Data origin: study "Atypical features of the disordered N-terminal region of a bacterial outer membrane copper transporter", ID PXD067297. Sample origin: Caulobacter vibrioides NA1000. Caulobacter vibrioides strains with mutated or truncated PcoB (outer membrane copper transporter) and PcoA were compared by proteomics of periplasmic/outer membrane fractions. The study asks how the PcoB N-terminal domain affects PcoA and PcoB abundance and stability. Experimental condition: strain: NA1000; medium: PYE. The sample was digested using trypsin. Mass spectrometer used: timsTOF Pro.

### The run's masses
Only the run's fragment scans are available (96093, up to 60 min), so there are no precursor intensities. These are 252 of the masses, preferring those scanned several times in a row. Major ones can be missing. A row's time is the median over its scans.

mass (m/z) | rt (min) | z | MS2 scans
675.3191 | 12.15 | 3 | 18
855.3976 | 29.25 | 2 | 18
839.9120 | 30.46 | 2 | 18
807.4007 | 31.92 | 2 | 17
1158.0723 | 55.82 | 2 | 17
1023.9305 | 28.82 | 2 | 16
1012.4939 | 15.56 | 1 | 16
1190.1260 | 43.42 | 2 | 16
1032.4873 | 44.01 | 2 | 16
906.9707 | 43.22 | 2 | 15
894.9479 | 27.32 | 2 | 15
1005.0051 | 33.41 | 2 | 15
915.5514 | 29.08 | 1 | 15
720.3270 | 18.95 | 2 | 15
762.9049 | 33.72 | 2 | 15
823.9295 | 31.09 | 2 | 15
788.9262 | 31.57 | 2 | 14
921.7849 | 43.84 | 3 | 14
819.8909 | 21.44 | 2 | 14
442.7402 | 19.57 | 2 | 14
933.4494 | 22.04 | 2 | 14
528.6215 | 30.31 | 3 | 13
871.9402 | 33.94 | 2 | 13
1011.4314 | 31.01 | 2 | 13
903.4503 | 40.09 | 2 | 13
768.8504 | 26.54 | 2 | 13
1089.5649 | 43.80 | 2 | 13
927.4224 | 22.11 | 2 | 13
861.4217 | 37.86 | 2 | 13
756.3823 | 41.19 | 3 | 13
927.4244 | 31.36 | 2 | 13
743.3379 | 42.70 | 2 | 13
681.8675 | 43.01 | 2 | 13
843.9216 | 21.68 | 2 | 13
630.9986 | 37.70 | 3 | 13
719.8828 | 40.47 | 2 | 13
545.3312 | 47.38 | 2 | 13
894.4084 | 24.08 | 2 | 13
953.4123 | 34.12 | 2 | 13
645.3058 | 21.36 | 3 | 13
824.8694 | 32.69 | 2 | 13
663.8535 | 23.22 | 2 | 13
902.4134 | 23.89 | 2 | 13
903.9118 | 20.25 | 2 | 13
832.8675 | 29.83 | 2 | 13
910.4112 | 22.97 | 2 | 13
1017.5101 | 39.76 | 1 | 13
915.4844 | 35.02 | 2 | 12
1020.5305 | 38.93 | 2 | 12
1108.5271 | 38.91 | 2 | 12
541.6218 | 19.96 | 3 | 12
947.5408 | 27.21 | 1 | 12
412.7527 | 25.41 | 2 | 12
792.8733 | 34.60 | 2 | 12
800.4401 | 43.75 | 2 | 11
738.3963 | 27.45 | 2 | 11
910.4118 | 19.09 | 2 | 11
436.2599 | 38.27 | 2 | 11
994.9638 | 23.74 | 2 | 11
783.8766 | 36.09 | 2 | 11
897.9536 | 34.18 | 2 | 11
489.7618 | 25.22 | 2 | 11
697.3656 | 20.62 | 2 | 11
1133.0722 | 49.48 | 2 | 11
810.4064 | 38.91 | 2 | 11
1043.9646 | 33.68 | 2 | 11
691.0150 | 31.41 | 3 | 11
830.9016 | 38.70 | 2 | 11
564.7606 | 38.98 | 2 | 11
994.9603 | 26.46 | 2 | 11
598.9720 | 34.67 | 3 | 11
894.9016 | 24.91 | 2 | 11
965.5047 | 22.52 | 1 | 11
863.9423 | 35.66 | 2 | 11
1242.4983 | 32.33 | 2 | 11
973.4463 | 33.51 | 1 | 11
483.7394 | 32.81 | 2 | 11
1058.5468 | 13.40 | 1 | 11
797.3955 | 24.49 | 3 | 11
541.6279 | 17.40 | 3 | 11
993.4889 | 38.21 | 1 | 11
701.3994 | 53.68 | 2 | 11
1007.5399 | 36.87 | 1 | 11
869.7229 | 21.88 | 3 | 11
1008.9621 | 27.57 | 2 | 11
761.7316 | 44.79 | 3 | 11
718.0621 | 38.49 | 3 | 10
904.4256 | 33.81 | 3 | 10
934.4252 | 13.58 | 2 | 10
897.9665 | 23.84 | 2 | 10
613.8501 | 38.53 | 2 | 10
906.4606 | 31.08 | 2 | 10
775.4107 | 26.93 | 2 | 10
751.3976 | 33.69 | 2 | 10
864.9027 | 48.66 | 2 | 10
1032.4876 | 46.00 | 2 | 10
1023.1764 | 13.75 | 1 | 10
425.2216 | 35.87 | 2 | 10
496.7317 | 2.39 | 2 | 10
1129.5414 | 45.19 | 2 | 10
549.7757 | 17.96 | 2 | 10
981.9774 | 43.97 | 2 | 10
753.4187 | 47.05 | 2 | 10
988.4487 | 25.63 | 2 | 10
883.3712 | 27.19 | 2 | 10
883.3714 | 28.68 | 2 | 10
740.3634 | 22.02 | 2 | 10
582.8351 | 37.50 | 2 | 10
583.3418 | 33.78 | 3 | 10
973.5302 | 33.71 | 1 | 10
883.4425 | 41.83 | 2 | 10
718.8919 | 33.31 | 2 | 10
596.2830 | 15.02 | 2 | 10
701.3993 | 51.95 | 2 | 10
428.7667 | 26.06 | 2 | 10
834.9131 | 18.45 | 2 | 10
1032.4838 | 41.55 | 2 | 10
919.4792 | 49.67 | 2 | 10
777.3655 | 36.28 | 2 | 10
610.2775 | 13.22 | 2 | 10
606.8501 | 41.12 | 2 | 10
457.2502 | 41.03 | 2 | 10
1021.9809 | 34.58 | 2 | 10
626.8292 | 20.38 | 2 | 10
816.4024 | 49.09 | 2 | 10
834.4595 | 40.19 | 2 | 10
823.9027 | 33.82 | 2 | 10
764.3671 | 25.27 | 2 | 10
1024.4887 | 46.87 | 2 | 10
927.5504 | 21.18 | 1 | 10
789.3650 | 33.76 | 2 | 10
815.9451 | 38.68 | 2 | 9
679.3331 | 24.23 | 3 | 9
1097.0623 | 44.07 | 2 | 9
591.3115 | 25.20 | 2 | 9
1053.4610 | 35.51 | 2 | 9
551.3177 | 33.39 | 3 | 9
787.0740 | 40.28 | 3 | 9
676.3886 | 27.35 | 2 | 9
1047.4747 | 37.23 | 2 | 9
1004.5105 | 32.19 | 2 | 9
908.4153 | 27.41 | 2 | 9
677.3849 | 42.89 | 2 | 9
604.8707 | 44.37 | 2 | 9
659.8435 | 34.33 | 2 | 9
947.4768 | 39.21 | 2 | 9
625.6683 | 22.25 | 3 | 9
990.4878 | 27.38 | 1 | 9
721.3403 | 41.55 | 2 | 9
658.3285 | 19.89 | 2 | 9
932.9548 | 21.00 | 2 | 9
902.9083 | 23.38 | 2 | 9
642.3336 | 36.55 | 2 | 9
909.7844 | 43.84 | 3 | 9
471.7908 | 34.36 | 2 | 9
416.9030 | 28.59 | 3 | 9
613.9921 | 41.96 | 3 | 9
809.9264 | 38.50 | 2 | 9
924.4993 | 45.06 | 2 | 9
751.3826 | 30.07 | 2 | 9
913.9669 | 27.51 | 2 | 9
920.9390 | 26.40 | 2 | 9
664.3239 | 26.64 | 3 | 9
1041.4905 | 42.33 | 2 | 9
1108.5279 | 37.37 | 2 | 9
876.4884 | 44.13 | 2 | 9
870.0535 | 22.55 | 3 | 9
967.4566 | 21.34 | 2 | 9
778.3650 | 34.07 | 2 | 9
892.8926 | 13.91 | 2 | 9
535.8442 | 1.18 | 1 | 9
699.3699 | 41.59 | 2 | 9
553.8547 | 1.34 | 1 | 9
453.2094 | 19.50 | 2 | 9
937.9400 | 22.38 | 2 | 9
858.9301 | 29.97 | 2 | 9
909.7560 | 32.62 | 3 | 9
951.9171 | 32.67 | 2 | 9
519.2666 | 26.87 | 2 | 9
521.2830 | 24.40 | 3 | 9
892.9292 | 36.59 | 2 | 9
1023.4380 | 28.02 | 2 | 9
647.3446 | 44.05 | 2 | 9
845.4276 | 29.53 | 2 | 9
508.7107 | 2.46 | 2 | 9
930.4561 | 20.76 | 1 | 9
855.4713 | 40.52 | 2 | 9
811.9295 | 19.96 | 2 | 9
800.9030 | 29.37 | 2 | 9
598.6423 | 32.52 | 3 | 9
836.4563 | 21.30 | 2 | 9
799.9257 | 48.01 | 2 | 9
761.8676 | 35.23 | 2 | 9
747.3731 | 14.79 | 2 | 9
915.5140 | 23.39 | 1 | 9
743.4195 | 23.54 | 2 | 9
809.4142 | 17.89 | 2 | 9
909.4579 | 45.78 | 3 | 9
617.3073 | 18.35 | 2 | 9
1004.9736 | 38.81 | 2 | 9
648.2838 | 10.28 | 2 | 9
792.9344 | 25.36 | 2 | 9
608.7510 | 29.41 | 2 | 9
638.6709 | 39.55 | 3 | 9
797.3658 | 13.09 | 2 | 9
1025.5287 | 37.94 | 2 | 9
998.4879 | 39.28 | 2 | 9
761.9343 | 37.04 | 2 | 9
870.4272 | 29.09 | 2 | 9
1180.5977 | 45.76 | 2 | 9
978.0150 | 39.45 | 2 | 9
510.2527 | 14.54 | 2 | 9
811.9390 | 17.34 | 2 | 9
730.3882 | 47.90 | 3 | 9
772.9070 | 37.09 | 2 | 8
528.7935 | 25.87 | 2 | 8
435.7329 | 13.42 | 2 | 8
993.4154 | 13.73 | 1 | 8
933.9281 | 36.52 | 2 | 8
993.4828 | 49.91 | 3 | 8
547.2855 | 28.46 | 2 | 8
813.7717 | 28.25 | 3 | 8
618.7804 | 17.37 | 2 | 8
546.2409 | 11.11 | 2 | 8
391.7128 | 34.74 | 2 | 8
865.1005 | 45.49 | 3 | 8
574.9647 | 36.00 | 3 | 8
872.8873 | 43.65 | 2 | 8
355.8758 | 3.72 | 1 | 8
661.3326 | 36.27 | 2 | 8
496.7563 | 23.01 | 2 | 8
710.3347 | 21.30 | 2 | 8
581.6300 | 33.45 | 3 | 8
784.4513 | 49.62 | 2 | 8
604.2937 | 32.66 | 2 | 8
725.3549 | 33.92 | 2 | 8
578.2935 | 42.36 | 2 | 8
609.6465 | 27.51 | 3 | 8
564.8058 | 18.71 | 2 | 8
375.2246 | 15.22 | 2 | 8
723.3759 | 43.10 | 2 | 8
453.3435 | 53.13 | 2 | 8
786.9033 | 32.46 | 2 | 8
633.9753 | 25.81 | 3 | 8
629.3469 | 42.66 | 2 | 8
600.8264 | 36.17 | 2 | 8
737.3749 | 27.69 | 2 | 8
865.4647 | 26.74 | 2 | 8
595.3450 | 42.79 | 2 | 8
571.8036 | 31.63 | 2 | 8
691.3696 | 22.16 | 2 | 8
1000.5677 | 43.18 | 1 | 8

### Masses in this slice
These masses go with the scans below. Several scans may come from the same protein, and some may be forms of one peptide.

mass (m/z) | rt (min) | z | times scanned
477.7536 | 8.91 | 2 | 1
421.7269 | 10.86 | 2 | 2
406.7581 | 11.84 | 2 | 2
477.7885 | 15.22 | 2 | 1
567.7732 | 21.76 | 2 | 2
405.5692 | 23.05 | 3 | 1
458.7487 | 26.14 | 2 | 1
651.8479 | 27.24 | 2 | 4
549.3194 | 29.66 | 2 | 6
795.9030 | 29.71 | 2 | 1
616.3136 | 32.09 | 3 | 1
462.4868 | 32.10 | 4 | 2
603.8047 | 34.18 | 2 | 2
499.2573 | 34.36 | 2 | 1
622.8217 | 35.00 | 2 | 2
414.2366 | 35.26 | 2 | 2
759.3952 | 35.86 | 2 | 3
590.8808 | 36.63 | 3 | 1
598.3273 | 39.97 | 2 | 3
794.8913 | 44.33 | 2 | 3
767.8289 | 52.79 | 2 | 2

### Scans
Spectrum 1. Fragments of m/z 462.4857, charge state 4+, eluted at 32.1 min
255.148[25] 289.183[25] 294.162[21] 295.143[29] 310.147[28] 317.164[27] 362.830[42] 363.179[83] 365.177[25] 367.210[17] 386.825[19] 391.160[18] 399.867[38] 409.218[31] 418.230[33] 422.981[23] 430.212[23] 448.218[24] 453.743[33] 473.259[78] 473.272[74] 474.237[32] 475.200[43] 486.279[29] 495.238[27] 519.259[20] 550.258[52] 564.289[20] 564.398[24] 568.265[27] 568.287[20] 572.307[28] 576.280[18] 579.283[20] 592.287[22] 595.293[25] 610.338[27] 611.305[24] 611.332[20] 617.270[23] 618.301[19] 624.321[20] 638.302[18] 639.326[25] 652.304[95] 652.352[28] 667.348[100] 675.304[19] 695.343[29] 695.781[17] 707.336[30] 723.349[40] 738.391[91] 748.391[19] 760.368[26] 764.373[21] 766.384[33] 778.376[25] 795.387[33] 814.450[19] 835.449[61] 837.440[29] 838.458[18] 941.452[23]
Call: KGDFFGAAFAPAGHPSAAK
Assignment confidence: secure
Not ruled out: n/a
Protein: Aminopeptidase (CCNA_02933, A0A0H3CBT6)
Fragment matches: 289.183 = y3+, 473.272 = y5+, 610.338 = y6+, 667.348 = y7+, 738.391 = y8+, 835.449 = y9+, 418.230 = y9++, 453.743 = y10++, 448.218 = b4+, 595.293 = b5+, 652.304 = b6+, 723.349 = b7+, 941.452 = b9+, 409.218 = y9-H2O++, 618.301 = y14-NH3++, 430.212 = b4-H2O+, 363.179 = internal PAGH

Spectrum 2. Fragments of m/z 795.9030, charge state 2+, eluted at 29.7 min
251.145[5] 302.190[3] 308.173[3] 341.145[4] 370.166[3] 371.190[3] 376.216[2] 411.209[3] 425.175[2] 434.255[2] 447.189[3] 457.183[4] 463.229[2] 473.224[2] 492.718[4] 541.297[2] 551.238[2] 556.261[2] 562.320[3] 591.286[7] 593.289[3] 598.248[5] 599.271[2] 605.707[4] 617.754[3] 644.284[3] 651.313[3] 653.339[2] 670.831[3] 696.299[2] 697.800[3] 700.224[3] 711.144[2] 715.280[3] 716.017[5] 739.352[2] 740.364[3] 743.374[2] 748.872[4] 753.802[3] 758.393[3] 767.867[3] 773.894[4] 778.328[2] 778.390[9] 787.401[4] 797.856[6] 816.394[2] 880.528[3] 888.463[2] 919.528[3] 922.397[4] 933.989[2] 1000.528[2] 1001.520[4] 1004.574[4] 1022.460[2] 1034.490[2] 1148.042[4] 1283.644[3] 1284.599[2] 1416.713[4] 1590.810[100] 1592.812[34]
Call: LHGPGEPQPDFQLR
Assignment confidence: probable
Not ruled out: n/a
Protein: Aminobutyraldehyde dehydrogenase (CCNA_03278, A0A0H3CB81)
Fragment matches: 1000.528 = y8+, 1283.644 = y11+, 670.831 = y12++, 739.352 = y13++, 251.145 = b2+, 308.173 = b3+, 591.286 = b6+, 816.394 = b8+, 1416.713 = b13+, 758.393 = y6-NH3+, 787.401 = p-NH3++

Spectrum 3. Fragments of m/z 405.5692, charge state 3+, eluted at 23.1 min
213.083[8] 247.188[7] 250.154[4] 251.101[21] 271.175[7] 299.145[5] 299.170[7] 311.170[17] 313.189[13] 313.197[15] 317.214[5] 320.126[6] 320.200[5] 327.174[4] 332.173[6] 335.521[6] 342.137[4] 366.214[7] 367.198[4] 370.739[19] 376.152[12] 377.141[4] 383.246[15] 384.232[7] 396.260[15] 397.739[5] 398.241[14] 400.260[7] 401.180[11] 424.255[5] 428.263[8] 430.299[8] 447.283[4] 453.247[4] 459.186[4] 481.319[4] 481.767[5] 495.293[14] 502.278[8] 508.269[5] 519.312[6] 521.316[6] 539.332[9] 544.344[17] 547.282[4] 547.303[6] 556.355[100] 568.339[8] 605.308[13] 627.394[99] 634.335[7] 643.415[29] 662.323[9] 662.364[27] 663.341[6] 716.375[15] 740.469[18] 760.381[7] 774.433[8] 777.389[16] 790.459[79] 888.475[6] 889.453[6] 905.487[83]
Call: LVPDYAGVRPK
Assignment confidence: secure
Not ruled out: n/a
Protein: Aminobutyraldehyde dehydrogenase (CCNA_03278, A0A0H3CB81)
Fragment matches: 556.355 = y5+, 627.394 = y6+, 790.459 = y7+, 905.487 = y8+, 453.247 = y8++, 539.332 = y5-NH3+, 313.197 = internal GVR, 376.152 = internal PDY
Likely interfering peptide: APVNIAVK, charge 2, m/z 406.25; its peaks: 495.293 = b5+, 544.344 = y5+, 643.415 = y6+, 740.469 = y7+

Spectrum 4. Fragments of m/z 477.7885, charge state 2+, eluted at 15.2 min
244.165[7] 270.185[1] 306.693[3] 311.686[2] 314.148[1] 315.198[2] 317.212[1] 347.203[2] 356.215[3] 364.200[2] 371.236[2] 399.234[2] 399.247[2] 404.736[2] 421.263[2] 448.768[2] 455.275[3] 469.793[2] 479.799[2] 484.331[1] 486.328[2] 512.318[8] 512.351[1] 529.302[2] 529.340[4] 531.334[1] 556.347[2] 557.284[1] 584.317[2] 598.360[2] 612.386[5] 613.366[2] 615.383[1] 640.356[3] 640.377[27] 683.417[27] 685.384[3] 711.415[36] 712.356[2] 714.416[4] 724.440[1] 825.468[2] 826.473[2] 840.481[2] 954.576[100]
Call: LRELQAPK
Assignment confidence: secure
Not ruled out: n/a
Protein: Lipoprotein (CCNA_03167, A0A0H3CCJ3)
Fragment matches: 244.165 = y2+, 315.198 = y3+, 556.347 = y5+, 685.384 = y6+, 399.234 = b3+, 512.318 = b4+, 640.377 = b5+, 711.415 = b6+, 356.215 = b6++, 404.736 = b7++, 311.686 = b5-H2O++, 347.203 = b6-H2O++, 371.236 = a3+, 612.386 = a5+, 683.417 = a6+, 954.576 = p+

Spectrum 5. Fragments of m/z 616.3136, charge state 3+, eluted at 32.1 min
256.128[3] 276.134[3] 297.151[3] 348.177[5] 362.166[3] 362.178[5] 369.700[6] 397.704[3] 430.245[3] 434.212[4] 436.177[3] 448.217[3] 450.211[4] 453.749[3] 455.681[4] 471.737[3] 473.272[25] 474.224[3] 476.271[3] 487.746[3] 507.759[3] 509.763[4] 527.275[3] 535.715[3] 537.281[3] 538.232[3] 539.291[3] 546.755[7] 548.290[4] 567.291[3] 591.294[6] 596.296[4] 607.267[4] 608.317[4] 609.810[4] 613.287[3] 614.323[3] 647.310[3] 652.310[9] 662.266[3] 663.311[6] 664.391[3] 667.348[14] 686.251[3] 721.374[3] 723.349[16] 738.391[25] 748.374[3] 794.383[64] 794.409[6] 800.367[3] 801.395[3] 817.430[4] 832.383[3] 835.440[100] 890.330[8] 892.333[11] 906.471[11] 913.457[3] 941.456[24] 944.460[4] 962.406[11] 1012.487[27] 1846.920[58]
The same neutral mass as scan 1, in a different charge state and at about the same time. Recurring here: scan 1's b6+, b7+, b9+, y5+, y7+, y8+, y9+ and y10++.
Call: KGDFFGAAFAPAGHPSAAK
Assignment confidence: secure
Not ruled out: n/a
Protein: Aminopeptidase (CCNA_02933, A0A0H3CBT6)
Fragment matches: 473.272 = y5+, 667.348 = y7+, 738.391 = y8+, 369.700 = y8++, 835.440 = y9+, 906.471 = y10+, 453.749 = y10++, 527.275 = y11++, 448.217 = b4+, 652.310 = b6+, 723.349 = b7+, 362.178 = b7++, 794.383 = b8+, 941.456 = b9+, 1012.487 = b10+, 297.151 = y6-NH3++, 721.374 = y8-NH3+, 817.430 = y9-H2O+, 546.755 = b11-NH3++, 913.457 = a9+, 1846.920 = p+, 256.128 = internal PSA, 276.134 = internal FGA

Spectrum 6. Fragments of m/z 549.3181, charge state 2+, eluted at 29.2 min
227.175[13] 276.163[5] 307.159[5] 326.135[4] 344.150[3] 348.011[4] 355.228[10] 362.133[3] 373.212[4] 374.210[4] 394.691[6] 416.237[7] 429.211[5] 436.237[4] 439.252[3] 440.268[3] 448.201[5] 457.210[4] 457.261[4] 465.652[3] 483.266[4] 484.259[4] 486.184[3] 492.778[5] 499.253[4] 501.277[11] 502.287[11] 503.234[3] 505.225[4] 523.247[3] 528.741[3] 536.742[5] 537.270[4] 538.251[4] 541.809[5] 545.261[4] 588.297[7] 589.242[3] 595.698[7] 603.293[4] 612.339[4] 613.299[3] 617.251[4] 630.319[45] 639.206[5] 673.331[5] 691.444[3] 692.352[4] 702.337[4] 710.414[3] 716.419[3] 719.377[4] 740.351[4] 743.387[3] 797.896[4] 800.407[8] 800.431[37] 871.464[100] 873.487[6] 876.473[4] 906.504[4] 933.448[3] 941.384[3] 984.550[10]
Call: LLAGLEQPTR
Assignment confidence: secure
Not ruled out: n/a
Protein: Maltose/maltodextrin transport ATP-binding protein malK (malK, A0A0H3C9U1)
Fragment matches: 276.163 = y2+, 373.212 = y3+, 501.277 = y4+, 630.319 = y5+, 800.431 = y7+, 871.464 = y8+, 436.237 = y8++, 984.550 = y9+, 492.778 = y9++, 227.175 = b2+, 355.228 = b4+, 483.266 = y4-H2O+, 484.259 = y4-NH3+, 613.299 = y5-NH3+, 906.504 = b9-NH3+

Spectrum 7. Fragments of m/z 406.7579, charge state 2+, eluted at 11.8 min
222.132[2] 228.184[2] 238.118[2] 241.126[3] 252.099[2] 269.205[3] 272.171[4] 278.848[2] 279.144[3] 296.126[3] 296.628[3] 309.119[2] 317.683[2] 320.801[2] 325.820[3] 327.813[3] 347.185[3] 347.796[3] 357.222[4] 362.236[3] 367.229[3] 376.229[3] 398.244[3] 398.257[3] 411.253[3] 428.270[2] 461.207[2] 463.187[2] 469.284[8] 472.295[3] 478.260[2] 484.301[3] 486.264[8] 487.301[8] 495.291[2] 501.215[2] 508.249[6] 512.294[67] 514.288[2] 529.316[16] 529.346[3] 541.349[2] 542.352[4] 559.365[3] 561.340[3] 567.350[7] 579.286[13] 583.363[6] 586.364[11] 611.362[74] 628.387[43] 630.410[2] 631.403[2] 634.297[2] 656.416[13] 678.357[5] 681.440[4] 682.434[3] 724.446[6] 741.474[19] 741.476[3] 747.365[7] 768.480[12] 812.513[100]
Call: ALVTRPR
Assignment confidence: secure
Not ruled out: n/a
Protein: Maltose/maltodextrin transport ATP-binding protein malK (malK, A0A0H3C9U1)
Fragment matches: 272.171 = y2+, 428.270 = y3+, 529.316 = y4+, 628.387 = y5+, 741.474 = y6+, 541.349 = b5+, 411.253 = y3-NH3+, 512.294 = y4-NH3+, 611.362 = y5-NH3+, 724.446 = y6-NH3+, 362.236 = y6-H2O++, 367.229 = b4-H2O+, 398.244 = p-NH3++, 812.513 = p+, 357.222 = internal VTR

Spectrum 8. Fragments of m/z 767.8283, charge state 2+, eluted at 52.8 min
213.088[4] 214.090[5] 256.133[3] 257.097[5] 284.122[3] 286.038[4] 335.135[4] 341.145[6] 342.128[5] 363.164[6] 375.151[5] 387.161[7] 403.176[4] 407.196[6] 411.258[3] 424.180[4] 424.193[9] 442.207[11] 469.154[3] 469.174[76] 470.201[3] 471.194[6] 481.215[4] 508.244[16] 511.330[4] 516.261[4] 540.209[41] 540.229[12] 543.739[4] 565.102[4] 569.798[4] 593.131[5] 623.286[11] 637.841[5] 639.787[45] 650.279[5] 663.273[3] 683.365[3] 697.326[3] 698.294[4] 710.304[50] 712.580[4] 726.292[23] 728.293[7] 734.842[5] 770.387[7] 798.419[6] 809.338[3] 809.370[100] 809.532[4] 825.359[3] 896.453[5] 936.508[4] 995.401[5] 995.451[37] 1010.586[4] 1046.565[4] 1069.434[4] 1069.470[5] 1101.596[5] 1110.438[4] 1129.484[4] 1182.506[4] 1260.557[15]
Call: C(pyrocam)LPDAWVSDTEMK
Assignment confidence: favoured
Not ruled out: n/a
Protein: Lipoprotein (CCNA_03167, A0A0H3CCJ3), if the peptide is right
Fragment matches: 407.196 = y3+, 508.244 = y4+, 710.304 = y6+, 809.370 = y7+, 995.451 = y8+, 639.787 = y11++, 257.097 = b2+, 469.174 = b4+, 540.209 = b5+, 726.292 = b6+, 825.359 = b7+, 1260.557 = y11-H2O+, 698.294 = a6+, 213.088 = internal PD, 284.122 = internal PDA, 470.201 = internal PDAW

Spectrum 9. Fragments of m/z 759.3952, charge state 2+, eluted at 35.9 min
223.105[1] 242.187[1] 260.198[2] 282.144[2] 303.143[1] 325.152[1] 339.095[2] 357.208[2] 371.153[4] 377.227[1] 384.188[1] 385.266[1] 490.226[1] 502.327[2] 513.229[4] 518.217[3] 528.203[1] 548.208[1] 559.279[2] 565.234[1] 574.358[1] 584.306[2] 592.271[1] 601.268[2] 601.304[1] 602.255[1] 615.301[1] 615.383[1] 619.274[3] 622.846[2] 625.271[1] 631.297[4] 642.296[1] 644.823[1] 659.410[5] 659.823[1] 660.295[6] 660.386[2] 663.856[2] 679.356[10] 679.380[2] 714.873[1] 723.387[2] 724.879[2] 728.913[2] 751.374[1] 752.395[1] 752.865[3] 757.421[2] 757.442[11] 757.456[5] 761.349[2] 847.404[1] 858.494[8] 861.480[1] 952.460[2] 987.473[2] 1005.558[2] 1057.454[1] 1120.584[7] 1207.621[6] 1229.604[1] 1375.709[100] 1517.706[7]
Call: AAPASDFTPSAEIIK
Assignment confidence: secure
Not ruled out: n/a
Protein: Aminopeptidase (CCNA_02933, A0A0H3CBT6)
Fragment matches: 260.198 = y2+, 502.327 = y4+, 660.386 = y6+, 757.442 = y7+, 858.494 = y8+, 1005.558 = y9+, 1120.584 = y10+, 1207.621 = y11+, 1375.709 = y13+, 513.229 = b6+, 660.295 = b7+, 761.349 = b8+, 242.187 = y2-H2O+, 679.356 = y13-H2O++, 714.873 = y14-H2O++, 642.296 = b7-H2O+, 371.153 = internal PASD, 619.274 = internal PASDFT

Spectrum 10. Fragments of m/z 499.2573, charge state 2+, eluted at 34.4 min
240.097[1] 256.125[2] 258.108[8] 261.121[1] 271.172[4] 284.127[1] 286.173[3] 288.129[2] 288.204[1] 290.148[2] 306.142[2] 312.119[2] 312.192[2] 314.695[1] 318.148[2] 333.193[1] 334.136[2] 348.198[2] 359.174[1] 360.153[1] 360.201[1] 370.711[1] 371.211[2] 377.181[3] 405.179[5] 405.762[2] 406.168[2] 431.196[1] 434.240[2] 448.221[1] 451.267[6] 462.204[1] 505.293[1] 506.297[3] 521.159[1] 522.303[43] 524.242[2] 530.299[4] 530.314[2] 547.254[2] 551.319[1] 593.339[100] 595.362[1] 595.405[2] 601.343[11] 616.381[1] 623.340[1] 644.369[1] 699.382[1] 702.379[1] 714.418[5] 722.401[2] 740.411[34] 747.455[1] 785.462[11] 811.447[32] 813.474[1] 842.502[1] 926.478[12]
Call: ADAFAAYIR
Assignment confidence: secure
Not ruled out: n/a
Protein: Aminobutyraldehyde dehydrogenase (CCNA_03278, A0A0H3CB81)
Fragment matches: 288.204 = y2+, 451.267 = y3+, 522.303 = y4+, 593.339 = y5+, 740.411 = y6+, 370.711 = y6++, 811.447 = y7+, 926.478 = y8+, 258.108 = b3+, 405.179 = b4+, 547.254 = b6+, 271.172 = y2-NH3+, 434.240 = y3-NH3+, 240.097 = b3-H2O+, 377.181 = a4+

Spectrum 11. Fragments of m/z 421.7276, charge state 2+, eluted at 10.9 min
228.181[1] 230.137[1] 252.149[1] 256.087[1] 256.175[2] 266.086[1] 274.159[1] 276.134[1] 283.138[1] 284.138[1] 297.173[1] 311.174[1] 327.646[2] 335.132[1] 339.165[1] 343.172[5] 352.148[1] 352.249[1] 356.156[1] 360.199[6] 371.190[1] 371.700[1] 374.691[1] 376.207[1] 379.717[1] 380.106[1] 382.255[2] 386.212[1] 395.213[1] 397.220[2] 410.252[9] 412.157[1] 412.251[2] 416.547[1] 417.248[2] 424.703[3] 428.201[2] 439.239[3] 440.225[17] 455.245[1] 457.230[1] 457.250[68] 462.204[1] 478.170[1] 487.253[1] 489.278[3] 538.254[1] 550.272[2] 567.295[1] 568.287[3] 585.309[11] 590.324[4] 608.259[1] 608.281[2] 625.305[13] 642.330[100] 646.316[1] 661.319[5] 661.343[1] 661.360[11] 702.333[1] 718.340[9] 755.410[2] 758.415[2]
Call: SLGQPNAR
Assignment confidence: secure
Not ruled out: n/a
Protein: Lipoprotein (CCNA_03167, A0A0H3CCJ3)
Fragment matches: 360.199 = y3+, 457.250 = y4+, 585.309 = y5+, 642.330 = y6+, 755.410 = y7+, 343.172 = y3-NH3+, 439.239 = y4-H2O+, 440.225 = y4-NH3+, 568.287 = y5-NH3+, 625.305 = y6-NH3+, 283.138 = internal GQP

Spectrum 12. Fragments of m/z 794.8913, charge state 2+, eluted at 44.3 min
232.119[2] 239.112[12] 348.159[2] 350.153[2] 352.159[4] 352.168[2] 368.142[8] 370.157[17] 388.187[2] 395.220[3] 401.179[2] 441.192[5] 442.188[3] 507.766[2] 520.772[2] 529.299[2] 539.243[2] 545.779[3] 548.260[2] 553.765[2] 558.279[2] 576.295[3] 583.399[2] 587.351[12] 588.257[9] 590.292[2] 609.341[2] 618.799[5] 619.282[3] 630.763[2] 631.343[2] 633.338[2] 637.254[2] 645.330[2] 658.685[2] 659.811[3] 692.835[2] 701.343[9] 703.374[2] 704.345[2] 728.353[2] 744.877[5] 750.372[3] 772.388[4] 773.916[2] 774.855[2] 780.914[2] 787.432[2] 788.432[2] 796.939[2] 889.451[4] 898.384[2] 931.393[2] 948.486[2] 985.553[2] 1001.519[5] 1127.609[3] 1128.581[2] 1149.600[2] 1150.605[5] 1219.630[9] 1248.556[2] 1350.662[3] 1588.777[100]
Call: THMAFLADDLLEGR
Assignment confidence: secure
Not ruled out: n/a
Protein: Aminopeptidase (CCNA_02933, A0A0H3CBT6)
Fragment matches: 587.351 = y5+, 1001.519 = y9+, 1219.630 = y11+, 1350.662 = y12+, 239.112 = b2+, 370.157 = b3+, 441.192 = b4+, 588.257 = b5+, 701.343 = b6+, 772.388 = b7+, 1588.777 = p+, 350.153 = internal MAF

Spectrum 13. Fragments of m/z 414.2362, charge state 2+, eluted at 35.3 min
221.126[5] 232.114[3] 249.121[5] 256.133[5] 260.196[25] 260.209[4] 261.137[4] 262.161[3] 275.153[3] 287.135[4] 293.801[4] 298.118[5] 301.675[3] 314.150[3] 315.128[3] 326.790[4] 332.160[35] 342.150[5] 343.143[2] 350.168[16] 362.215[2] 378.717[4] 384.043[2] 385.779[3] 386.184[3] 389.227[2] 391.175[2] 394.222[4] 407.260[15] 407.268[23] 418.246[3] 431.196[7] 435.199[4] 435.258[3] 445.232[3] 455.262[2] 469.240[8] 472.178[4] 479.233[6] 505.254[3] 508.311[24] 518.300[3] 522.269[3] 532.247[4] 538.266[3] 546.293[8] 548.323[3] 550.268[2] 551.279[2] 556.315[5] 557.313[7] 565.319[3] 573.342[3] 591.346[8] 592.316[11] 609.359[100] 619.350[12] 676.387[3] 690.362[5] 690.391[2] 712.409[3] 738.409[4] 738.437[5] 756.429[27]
Call: AFTTFLK
Assignment confidence: secure
Not ruled out: n/a
Protein: Aminopeptidase (CCNA_02933, A0A0H3CBT6)
Fragment matches: 260.196 = y2+, 407.268 = y3+, 508.311 = y4+, 609.359 = y5+, 756.429 = y6+, 378.717 = y6++, 591.346 = y5-H2O+, 550.268 = b5-H2O+, 249.121 = internal FT, 332.160 = internal FTT-H2O, 350.168 = internal FTT

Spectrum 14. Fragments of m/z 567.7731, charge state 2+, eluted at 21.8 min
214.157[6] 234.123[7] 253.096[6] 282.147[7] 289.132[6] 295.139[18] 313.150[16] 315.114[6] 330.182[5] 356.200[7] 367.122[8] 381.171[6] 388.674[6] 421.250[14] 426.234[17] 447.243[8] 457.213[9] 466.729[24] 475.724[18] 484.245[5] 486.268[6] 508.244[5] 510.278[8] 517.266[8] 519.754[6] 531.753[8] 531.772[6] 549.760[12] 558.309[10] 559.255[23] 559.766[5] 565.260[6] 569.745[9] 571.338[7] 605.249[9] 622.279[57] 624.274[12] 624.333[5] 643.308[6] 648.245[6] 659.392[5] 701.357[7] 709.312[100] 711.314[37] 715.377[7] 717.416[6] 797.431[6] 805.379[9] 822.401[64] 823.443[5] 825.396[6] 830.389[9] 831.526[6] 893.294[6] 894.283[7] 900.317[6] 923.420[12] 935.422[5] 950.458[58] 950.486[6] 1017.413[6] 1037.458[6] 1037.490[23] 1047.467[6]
Call: PSQLSGGMAMR
Assignment confidence: secure
Not ruled out: n/a
Protein: Maltose/maltodextrin transport ATP-binding protein malK (malK, A0A0H3C9U1)
Fragment matches: 508.244 = y4+, 565.260 = y5+, 622.279 = y6+, 709.312 = y7+, 822.401 = y8+, 950.458 = y9+, 475.724 = y9++, 1037.490 = y10+, 313.150 = b3+, 426.234 = b4+, 289.132 = y2-NH3+, 605.249 = y6-NH3+, 805.379 = y8-NH3+, 466.729 = y9-H2O++, 295.139 = b3-H2O+, 559.255 = p-NH3++

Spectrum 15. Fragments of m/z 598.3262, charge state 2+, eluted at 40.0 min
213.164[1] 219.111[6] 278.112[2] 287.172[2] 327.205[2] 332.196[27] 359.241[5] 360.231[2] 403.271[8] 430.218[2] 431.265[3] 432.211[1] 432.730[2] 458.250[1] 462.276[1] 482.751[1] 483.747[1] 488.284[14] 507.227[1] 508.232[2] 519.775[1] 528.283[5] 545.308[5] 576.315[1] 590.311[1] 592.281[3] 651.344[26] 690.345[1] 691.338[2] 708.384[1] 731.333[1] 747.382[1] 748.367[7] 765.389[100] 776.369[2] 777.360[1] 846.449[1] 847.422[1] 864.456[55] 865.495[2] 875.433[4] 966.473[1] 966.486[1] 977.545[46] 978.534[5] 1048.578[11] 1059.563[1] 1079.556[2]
Call: FALVNYEIAR
Assignment confidence: secure
Not ruled out: n/a
Protein: Aminopeptidase (CCNA_02933, A0A0H3CBT6)
Fragment matches: 359.241 = y3+, 488.284 = y4+, 651.344 = y5+, 765.389 = y6+, 864.456 = y7+, 432.730 = y7++, 977.545 = y8+, 1048.578 = y9+, 219.111 = b2+, 332.196 = b3+, 431.265 = b4+, 545.308 = b5+, 747.382 = y6-H2O+, 748.367 = y6-NH3+, 846.449 = y7-H2O+, 847.422 = y7-NH3+, 528.283 = b5-NH3+, 691.338 = b6-NH3+, 403.271 = a4+, 278.112 = internal NY, 327.205 = internal LVN

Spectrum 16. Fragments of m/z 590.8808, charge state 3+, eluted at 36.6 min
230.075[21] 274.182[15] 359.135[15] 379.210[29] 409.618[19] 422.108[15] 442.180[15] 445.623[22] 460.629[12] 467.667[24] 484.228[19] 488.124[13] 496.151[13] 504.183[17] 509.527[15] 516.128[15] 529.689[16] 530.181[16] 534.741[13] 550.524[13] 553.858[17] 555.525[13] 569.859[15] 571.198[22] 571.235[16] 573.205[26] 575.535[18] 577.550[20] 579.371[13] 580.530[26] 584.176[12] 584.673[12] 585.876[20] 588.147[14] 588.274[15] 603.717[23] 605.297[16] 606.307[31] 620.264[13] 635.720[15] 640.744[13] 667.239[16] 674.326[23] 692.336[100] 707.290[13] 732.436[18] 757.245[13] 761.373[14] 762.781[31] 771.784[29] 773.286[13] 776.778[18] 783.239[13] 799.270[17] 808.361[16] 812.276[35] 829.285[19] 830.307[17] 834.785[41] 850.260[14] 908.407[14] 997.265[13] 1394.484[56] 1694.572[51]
Call: none found

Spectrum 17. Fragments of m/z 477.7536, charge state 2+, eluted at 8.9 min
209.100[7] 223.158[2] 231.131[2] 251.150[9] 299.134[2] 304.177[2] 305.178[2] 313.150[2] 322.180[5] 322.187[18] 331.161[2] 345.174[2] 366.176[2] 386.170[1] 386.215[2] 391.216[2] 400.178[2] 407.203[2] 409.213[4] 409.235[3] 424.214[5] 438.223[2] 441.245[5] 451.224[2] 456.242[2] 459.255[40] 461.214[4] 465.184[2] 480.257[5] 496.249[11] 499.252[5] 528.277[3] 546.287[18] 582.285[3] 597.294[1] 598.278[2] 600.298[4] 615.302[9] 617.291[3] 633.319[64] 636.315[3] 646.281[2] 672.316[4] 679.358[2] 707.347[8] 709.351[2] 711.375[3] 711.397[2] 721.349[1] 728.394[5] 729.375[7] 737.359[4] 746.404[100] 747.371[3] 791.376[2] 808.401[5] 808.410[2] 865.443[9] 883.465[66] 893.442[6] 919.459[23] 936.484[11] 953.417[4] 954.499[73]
Call: AHLSSPNTK
Assignment confidence: secure
Not ruled out: n/a
Protein: Aminopeptidase (CCNA_02933, A0A0H3CBT6)
Fragment matches: 459.255 = y4+, 546.287 = y5+, 633.319 = y6+, 746.404 = y7+, 883.465 = y8+, 209.100 = b2+, 322.187 = b3+, 409.213 = b4+, 496.249 = b5+, 707.347 = b7+, 808.401 = b8+, 231.131 = y2-NH3+, 345.174 = y3-NH3+, 441.245 = y4-H2O+, 528.277 = y5-H2O+, 615.302 = y6-H2O+, 728.394 = y7-H2O+, 729.375 = y7-NH3+, 865.443 = y8-H2O+, 304.177 = b3-H2O+, 791.376 = b8-NH3+, 954.499 = p+, 251.150 = internal HL, 299.134 = internal SPN, 313.150 = internal PNT

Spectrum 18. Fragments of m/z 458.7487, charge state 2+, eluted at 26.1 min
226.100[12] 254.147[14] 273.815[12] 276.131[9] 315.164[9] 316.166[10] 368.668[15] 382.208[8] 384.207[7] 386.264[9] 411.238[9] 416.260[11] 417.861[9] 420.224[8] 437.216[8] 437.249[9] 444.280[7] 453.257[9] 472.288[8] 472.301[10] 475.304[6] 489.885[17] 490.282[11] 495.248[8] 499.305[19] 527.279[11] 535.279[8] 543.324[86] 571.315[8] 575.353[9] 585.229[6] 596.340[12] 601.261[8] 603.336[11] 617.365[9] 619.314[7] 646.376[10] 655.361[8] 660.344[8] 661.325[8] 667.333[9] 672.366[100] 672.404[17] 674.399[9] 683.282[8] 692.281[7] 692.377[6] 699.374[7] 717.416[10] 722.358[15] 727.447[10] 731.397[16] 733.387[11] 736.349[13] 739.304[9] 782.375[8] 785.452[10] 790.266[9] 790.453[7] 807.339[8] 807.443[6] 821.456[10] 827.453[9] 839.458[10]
Call: MLEASPLR
Assignment confidence: favoured
Not ruled out: n/a
Protein: Uncharacterized protein (CCNA_00259, A0A0H3C362), if the peptide is right
Fragment matches: 472.288 = y4+, 543.324 = y5+, 672.366 = y6+, 785.452 = y7+

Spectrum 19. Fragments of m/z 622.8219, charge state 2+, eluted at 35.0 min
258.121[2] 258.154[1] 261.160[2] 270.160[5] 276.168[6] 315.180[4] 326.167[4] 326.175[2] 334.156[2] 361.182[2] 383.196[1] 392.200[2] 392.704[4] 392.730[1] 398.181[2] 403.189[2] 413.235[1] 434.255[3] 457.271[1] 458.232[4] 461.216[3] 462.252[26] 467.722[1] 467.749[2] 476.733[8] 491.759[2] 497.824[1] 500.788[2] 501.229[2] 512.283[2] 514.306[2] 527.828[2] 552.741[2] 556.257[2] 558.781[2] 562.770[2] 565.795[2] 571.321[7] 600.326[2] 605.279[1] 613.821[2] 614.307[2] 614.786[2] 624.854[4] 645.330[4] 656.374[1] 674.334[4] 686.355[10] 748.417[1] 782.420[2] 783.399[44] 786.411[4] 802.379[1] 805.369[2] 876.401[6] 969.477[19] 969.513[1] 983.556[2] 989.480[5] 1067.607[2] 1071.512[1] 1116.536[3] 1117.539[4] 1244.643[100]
Call: KFWPDLPADR
Assignment confidence: secure
Not ruled out: n/a
Protein: Aminobutyraldehyde dehydrogenase (CCNA_03278, A0A0H3CB81)
Fragment matches: 361.182 = y3+, 458.232 = y4+, 571.321 = y5+, 686.355 = y6+, 783.399 = y7+, 392.200 = y7++, 969.477 = y8+, 1116.536 = y9+, 558.781 = y9++, 276.168 = b2+, 462.252 = b3+, 674.334 = b5+, 383.196 = y7-H2O++, 476.733 = y8-NH3++, 434.255 = a3+, 613.821 = p-H2O++, 614.307 = p-NH3++, 1244.643 = p+, 334.156 = internal FW, 1117.539 = y9+ iso1

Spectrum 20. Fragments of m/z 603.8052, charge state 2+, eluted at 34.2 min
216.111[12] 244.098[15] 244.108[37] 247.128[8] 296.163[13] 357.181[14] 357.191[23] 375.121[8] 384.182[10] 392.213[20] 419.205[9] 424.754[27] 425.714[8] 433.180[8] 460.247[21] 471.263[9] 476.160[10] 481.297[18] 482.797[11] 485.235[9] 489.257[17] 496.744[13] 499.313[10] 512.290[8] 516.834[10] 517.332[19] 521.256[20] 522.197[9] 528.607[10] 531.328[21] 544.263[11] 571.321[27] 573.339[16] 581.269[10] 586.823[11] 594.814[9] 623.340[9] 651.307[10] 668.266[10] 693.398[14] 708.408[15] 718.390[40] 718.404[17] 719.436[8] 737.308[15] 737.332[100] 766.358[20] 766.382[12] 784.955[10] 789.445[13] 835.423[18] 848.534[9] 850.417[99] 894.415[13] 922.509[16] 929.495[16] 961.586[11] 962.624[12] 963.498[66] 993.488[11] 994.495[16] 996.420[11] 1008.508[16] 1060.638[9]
Call: GWLLSEESSAK
Assignment confidence: secure
Not ruled out: n/a
Protein: Uncharacterized protein (CCNA_00259, A0A0H3C362)
Fragment matches: 392.213 = y4+, 521.256 = y5+, 737.332 = y7+, 850.417 = y8+, 425.714 = y8++, 963.498 = y9+, 244.108 = b2+, 357.191 = b3+, 216.111 = a2+

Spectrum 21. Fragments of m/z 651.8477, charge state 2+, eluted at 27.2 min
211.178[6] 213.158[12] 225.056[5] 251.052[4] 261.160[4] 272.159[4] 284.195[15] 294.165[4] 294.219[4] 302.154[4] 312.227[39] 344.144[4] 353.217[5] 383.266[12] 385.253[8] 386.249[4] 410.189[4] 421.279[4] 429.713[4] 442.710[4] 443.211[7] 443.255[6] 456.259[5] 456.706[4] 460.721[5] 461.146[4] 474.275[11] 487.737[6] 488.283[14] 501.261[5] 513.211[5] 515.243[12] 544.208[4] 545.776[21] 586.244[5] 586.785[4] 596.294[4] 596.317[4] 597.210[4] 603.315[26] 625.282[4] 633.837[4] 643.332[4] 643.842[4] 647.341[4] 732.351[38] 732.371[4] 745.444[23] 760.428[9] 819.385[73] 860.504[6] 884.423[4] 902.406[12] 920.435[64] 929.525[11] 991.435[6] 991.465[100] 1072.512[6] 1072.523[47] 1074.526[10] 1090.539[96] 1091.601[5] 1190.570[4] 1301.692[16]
Call: LVVATSEDEIAR
Assignment confidence: secure
Not ruled out: n/a
Protein: Aminobutyraldehyde dehydrogenase (CCNA_03278, A0A0H3CB81)
Fragment matches: 488.283 = y4+, 603.315 = y5+, 732.351 = y6+, 819.385 = y7+, 410.189 = y7++, 920.435 = y8+, 460.721 = y8++, 991.465 = y9+, 1090.539 = y10+, 545.776 = y10++, 213.158 = b2+, 312.227 = b3+, 383.266 = b4+, 1072.523 = y10-H2O+, 586.785 = y11-NH3++, 294.219 = b3-H2O+, 643.332 = p-NH3++, 272.159 = internal VAT

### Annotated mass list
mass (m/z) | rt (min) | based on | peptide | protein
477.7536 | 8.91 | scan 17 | AHLSSPNTK | Aminopeptidase (A0A0H3CBT6)
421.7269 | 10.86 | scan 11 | SLGQPNAR | Lipoprotein (A0A0H3CCJ3)
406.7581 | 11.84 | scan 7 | ALVTRPR | malK
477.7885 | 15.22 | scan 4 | LRELQAPK | Lipoprotein (A0A0H3CCJ3)
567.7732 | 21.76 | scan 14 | PSQLSGGMAMR | malK
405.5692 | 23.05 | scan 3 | LVPDYAGVRPK | Aminobutyraldehyde dehydrogenase (A0A0H3CB81)
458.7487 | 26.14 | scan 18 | MLEASPLR (uncertain) | Uncharacterized protein (A0A0H3C362), if the peptide is right
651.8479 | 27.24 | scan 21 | LVVATSEDEIAR | Aminobutyraldehyde dehydrogenase (A0A0H3CB81)
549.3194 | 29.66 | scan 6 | LLAGLEQPTR | malK
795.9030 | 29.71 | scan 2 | LHGPGEPQPDFQLR | Aminobutyraldehyde dehydrogenase (A0A0H3CB81)
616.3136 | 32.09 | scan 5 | KGDFFGAAFAPAGHPSAAK | Aminopeptidase (A0A0H3CBT6)
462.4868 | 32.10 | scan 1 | KGDFFGAAFAPAGHPSAAK | Aminopeptidase (A0A0H3CBT6)
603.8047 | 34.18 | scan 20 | GWLLSEESSAK | Uncharacterized protein (A0A0H3C362)
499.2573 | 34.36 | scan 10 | ADAFAAYIR | Aminobutyraldehyde dehydrogenase (A0A0H3CB81)
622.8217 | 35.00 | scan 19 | KFWPDLPADR | Aminobutyraldehyde dehydrogenase (A0A0H3CB81)
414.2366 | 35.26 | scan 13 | AFTTFLK | Aminopeptidase (A0A0H3CBT6)
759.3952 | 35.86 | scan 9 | AAPASDFTPSAEIIK | Aminopeptidase (A0A0H3CBT6)
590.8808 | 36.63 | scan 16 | no label | -
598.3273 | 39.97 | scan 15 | FALVNYEIAR | Aminopeptidase (A0A0H3CBT6)
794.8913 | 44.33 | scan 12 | THMAFLADDLLEGR | Aminopeptidase (A0A0H3CBT6)
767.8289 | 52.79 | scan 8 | C(pyrocam)LPDAWVSDTEMK (uncertain) | Lipoprotein (A0A0H3CCJ3), if the peptide is right

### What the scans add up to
- Scans 1, 5, 9, 12, 13, 15 and 17: 6 peptides of Aminopeptidase (CCNA_02933, A0A0H3CBT6). These scans cover residues 43-71, 198-206, 503-509, 531-540 and 553-571 of its 571 residues.
- Scans 2, 3, 10, 19 and 21: 5 peptides of Aminobutyraldehyde dehydrogenase (CCNA_03278, A0A0H3CB81). These scans cover residues 92-103 and 290-333 of its 372 residues.
- Scans 4 and 11: 2 peptides of Lipoprotein (CCNA_03167, A0A0H3CCJ3). These scans cover residues 77-84 and 250-257 of its 284 residues. Scan 8 may belong here too.
- Scans 6, 7 and 14: 3 peptides of Maltose/maltodextrin transport ATP-binding protein malK (malK, A0A0H3C9U1). These scans cover residues 50-59, 125-135 and 141-147 of its 249 residues.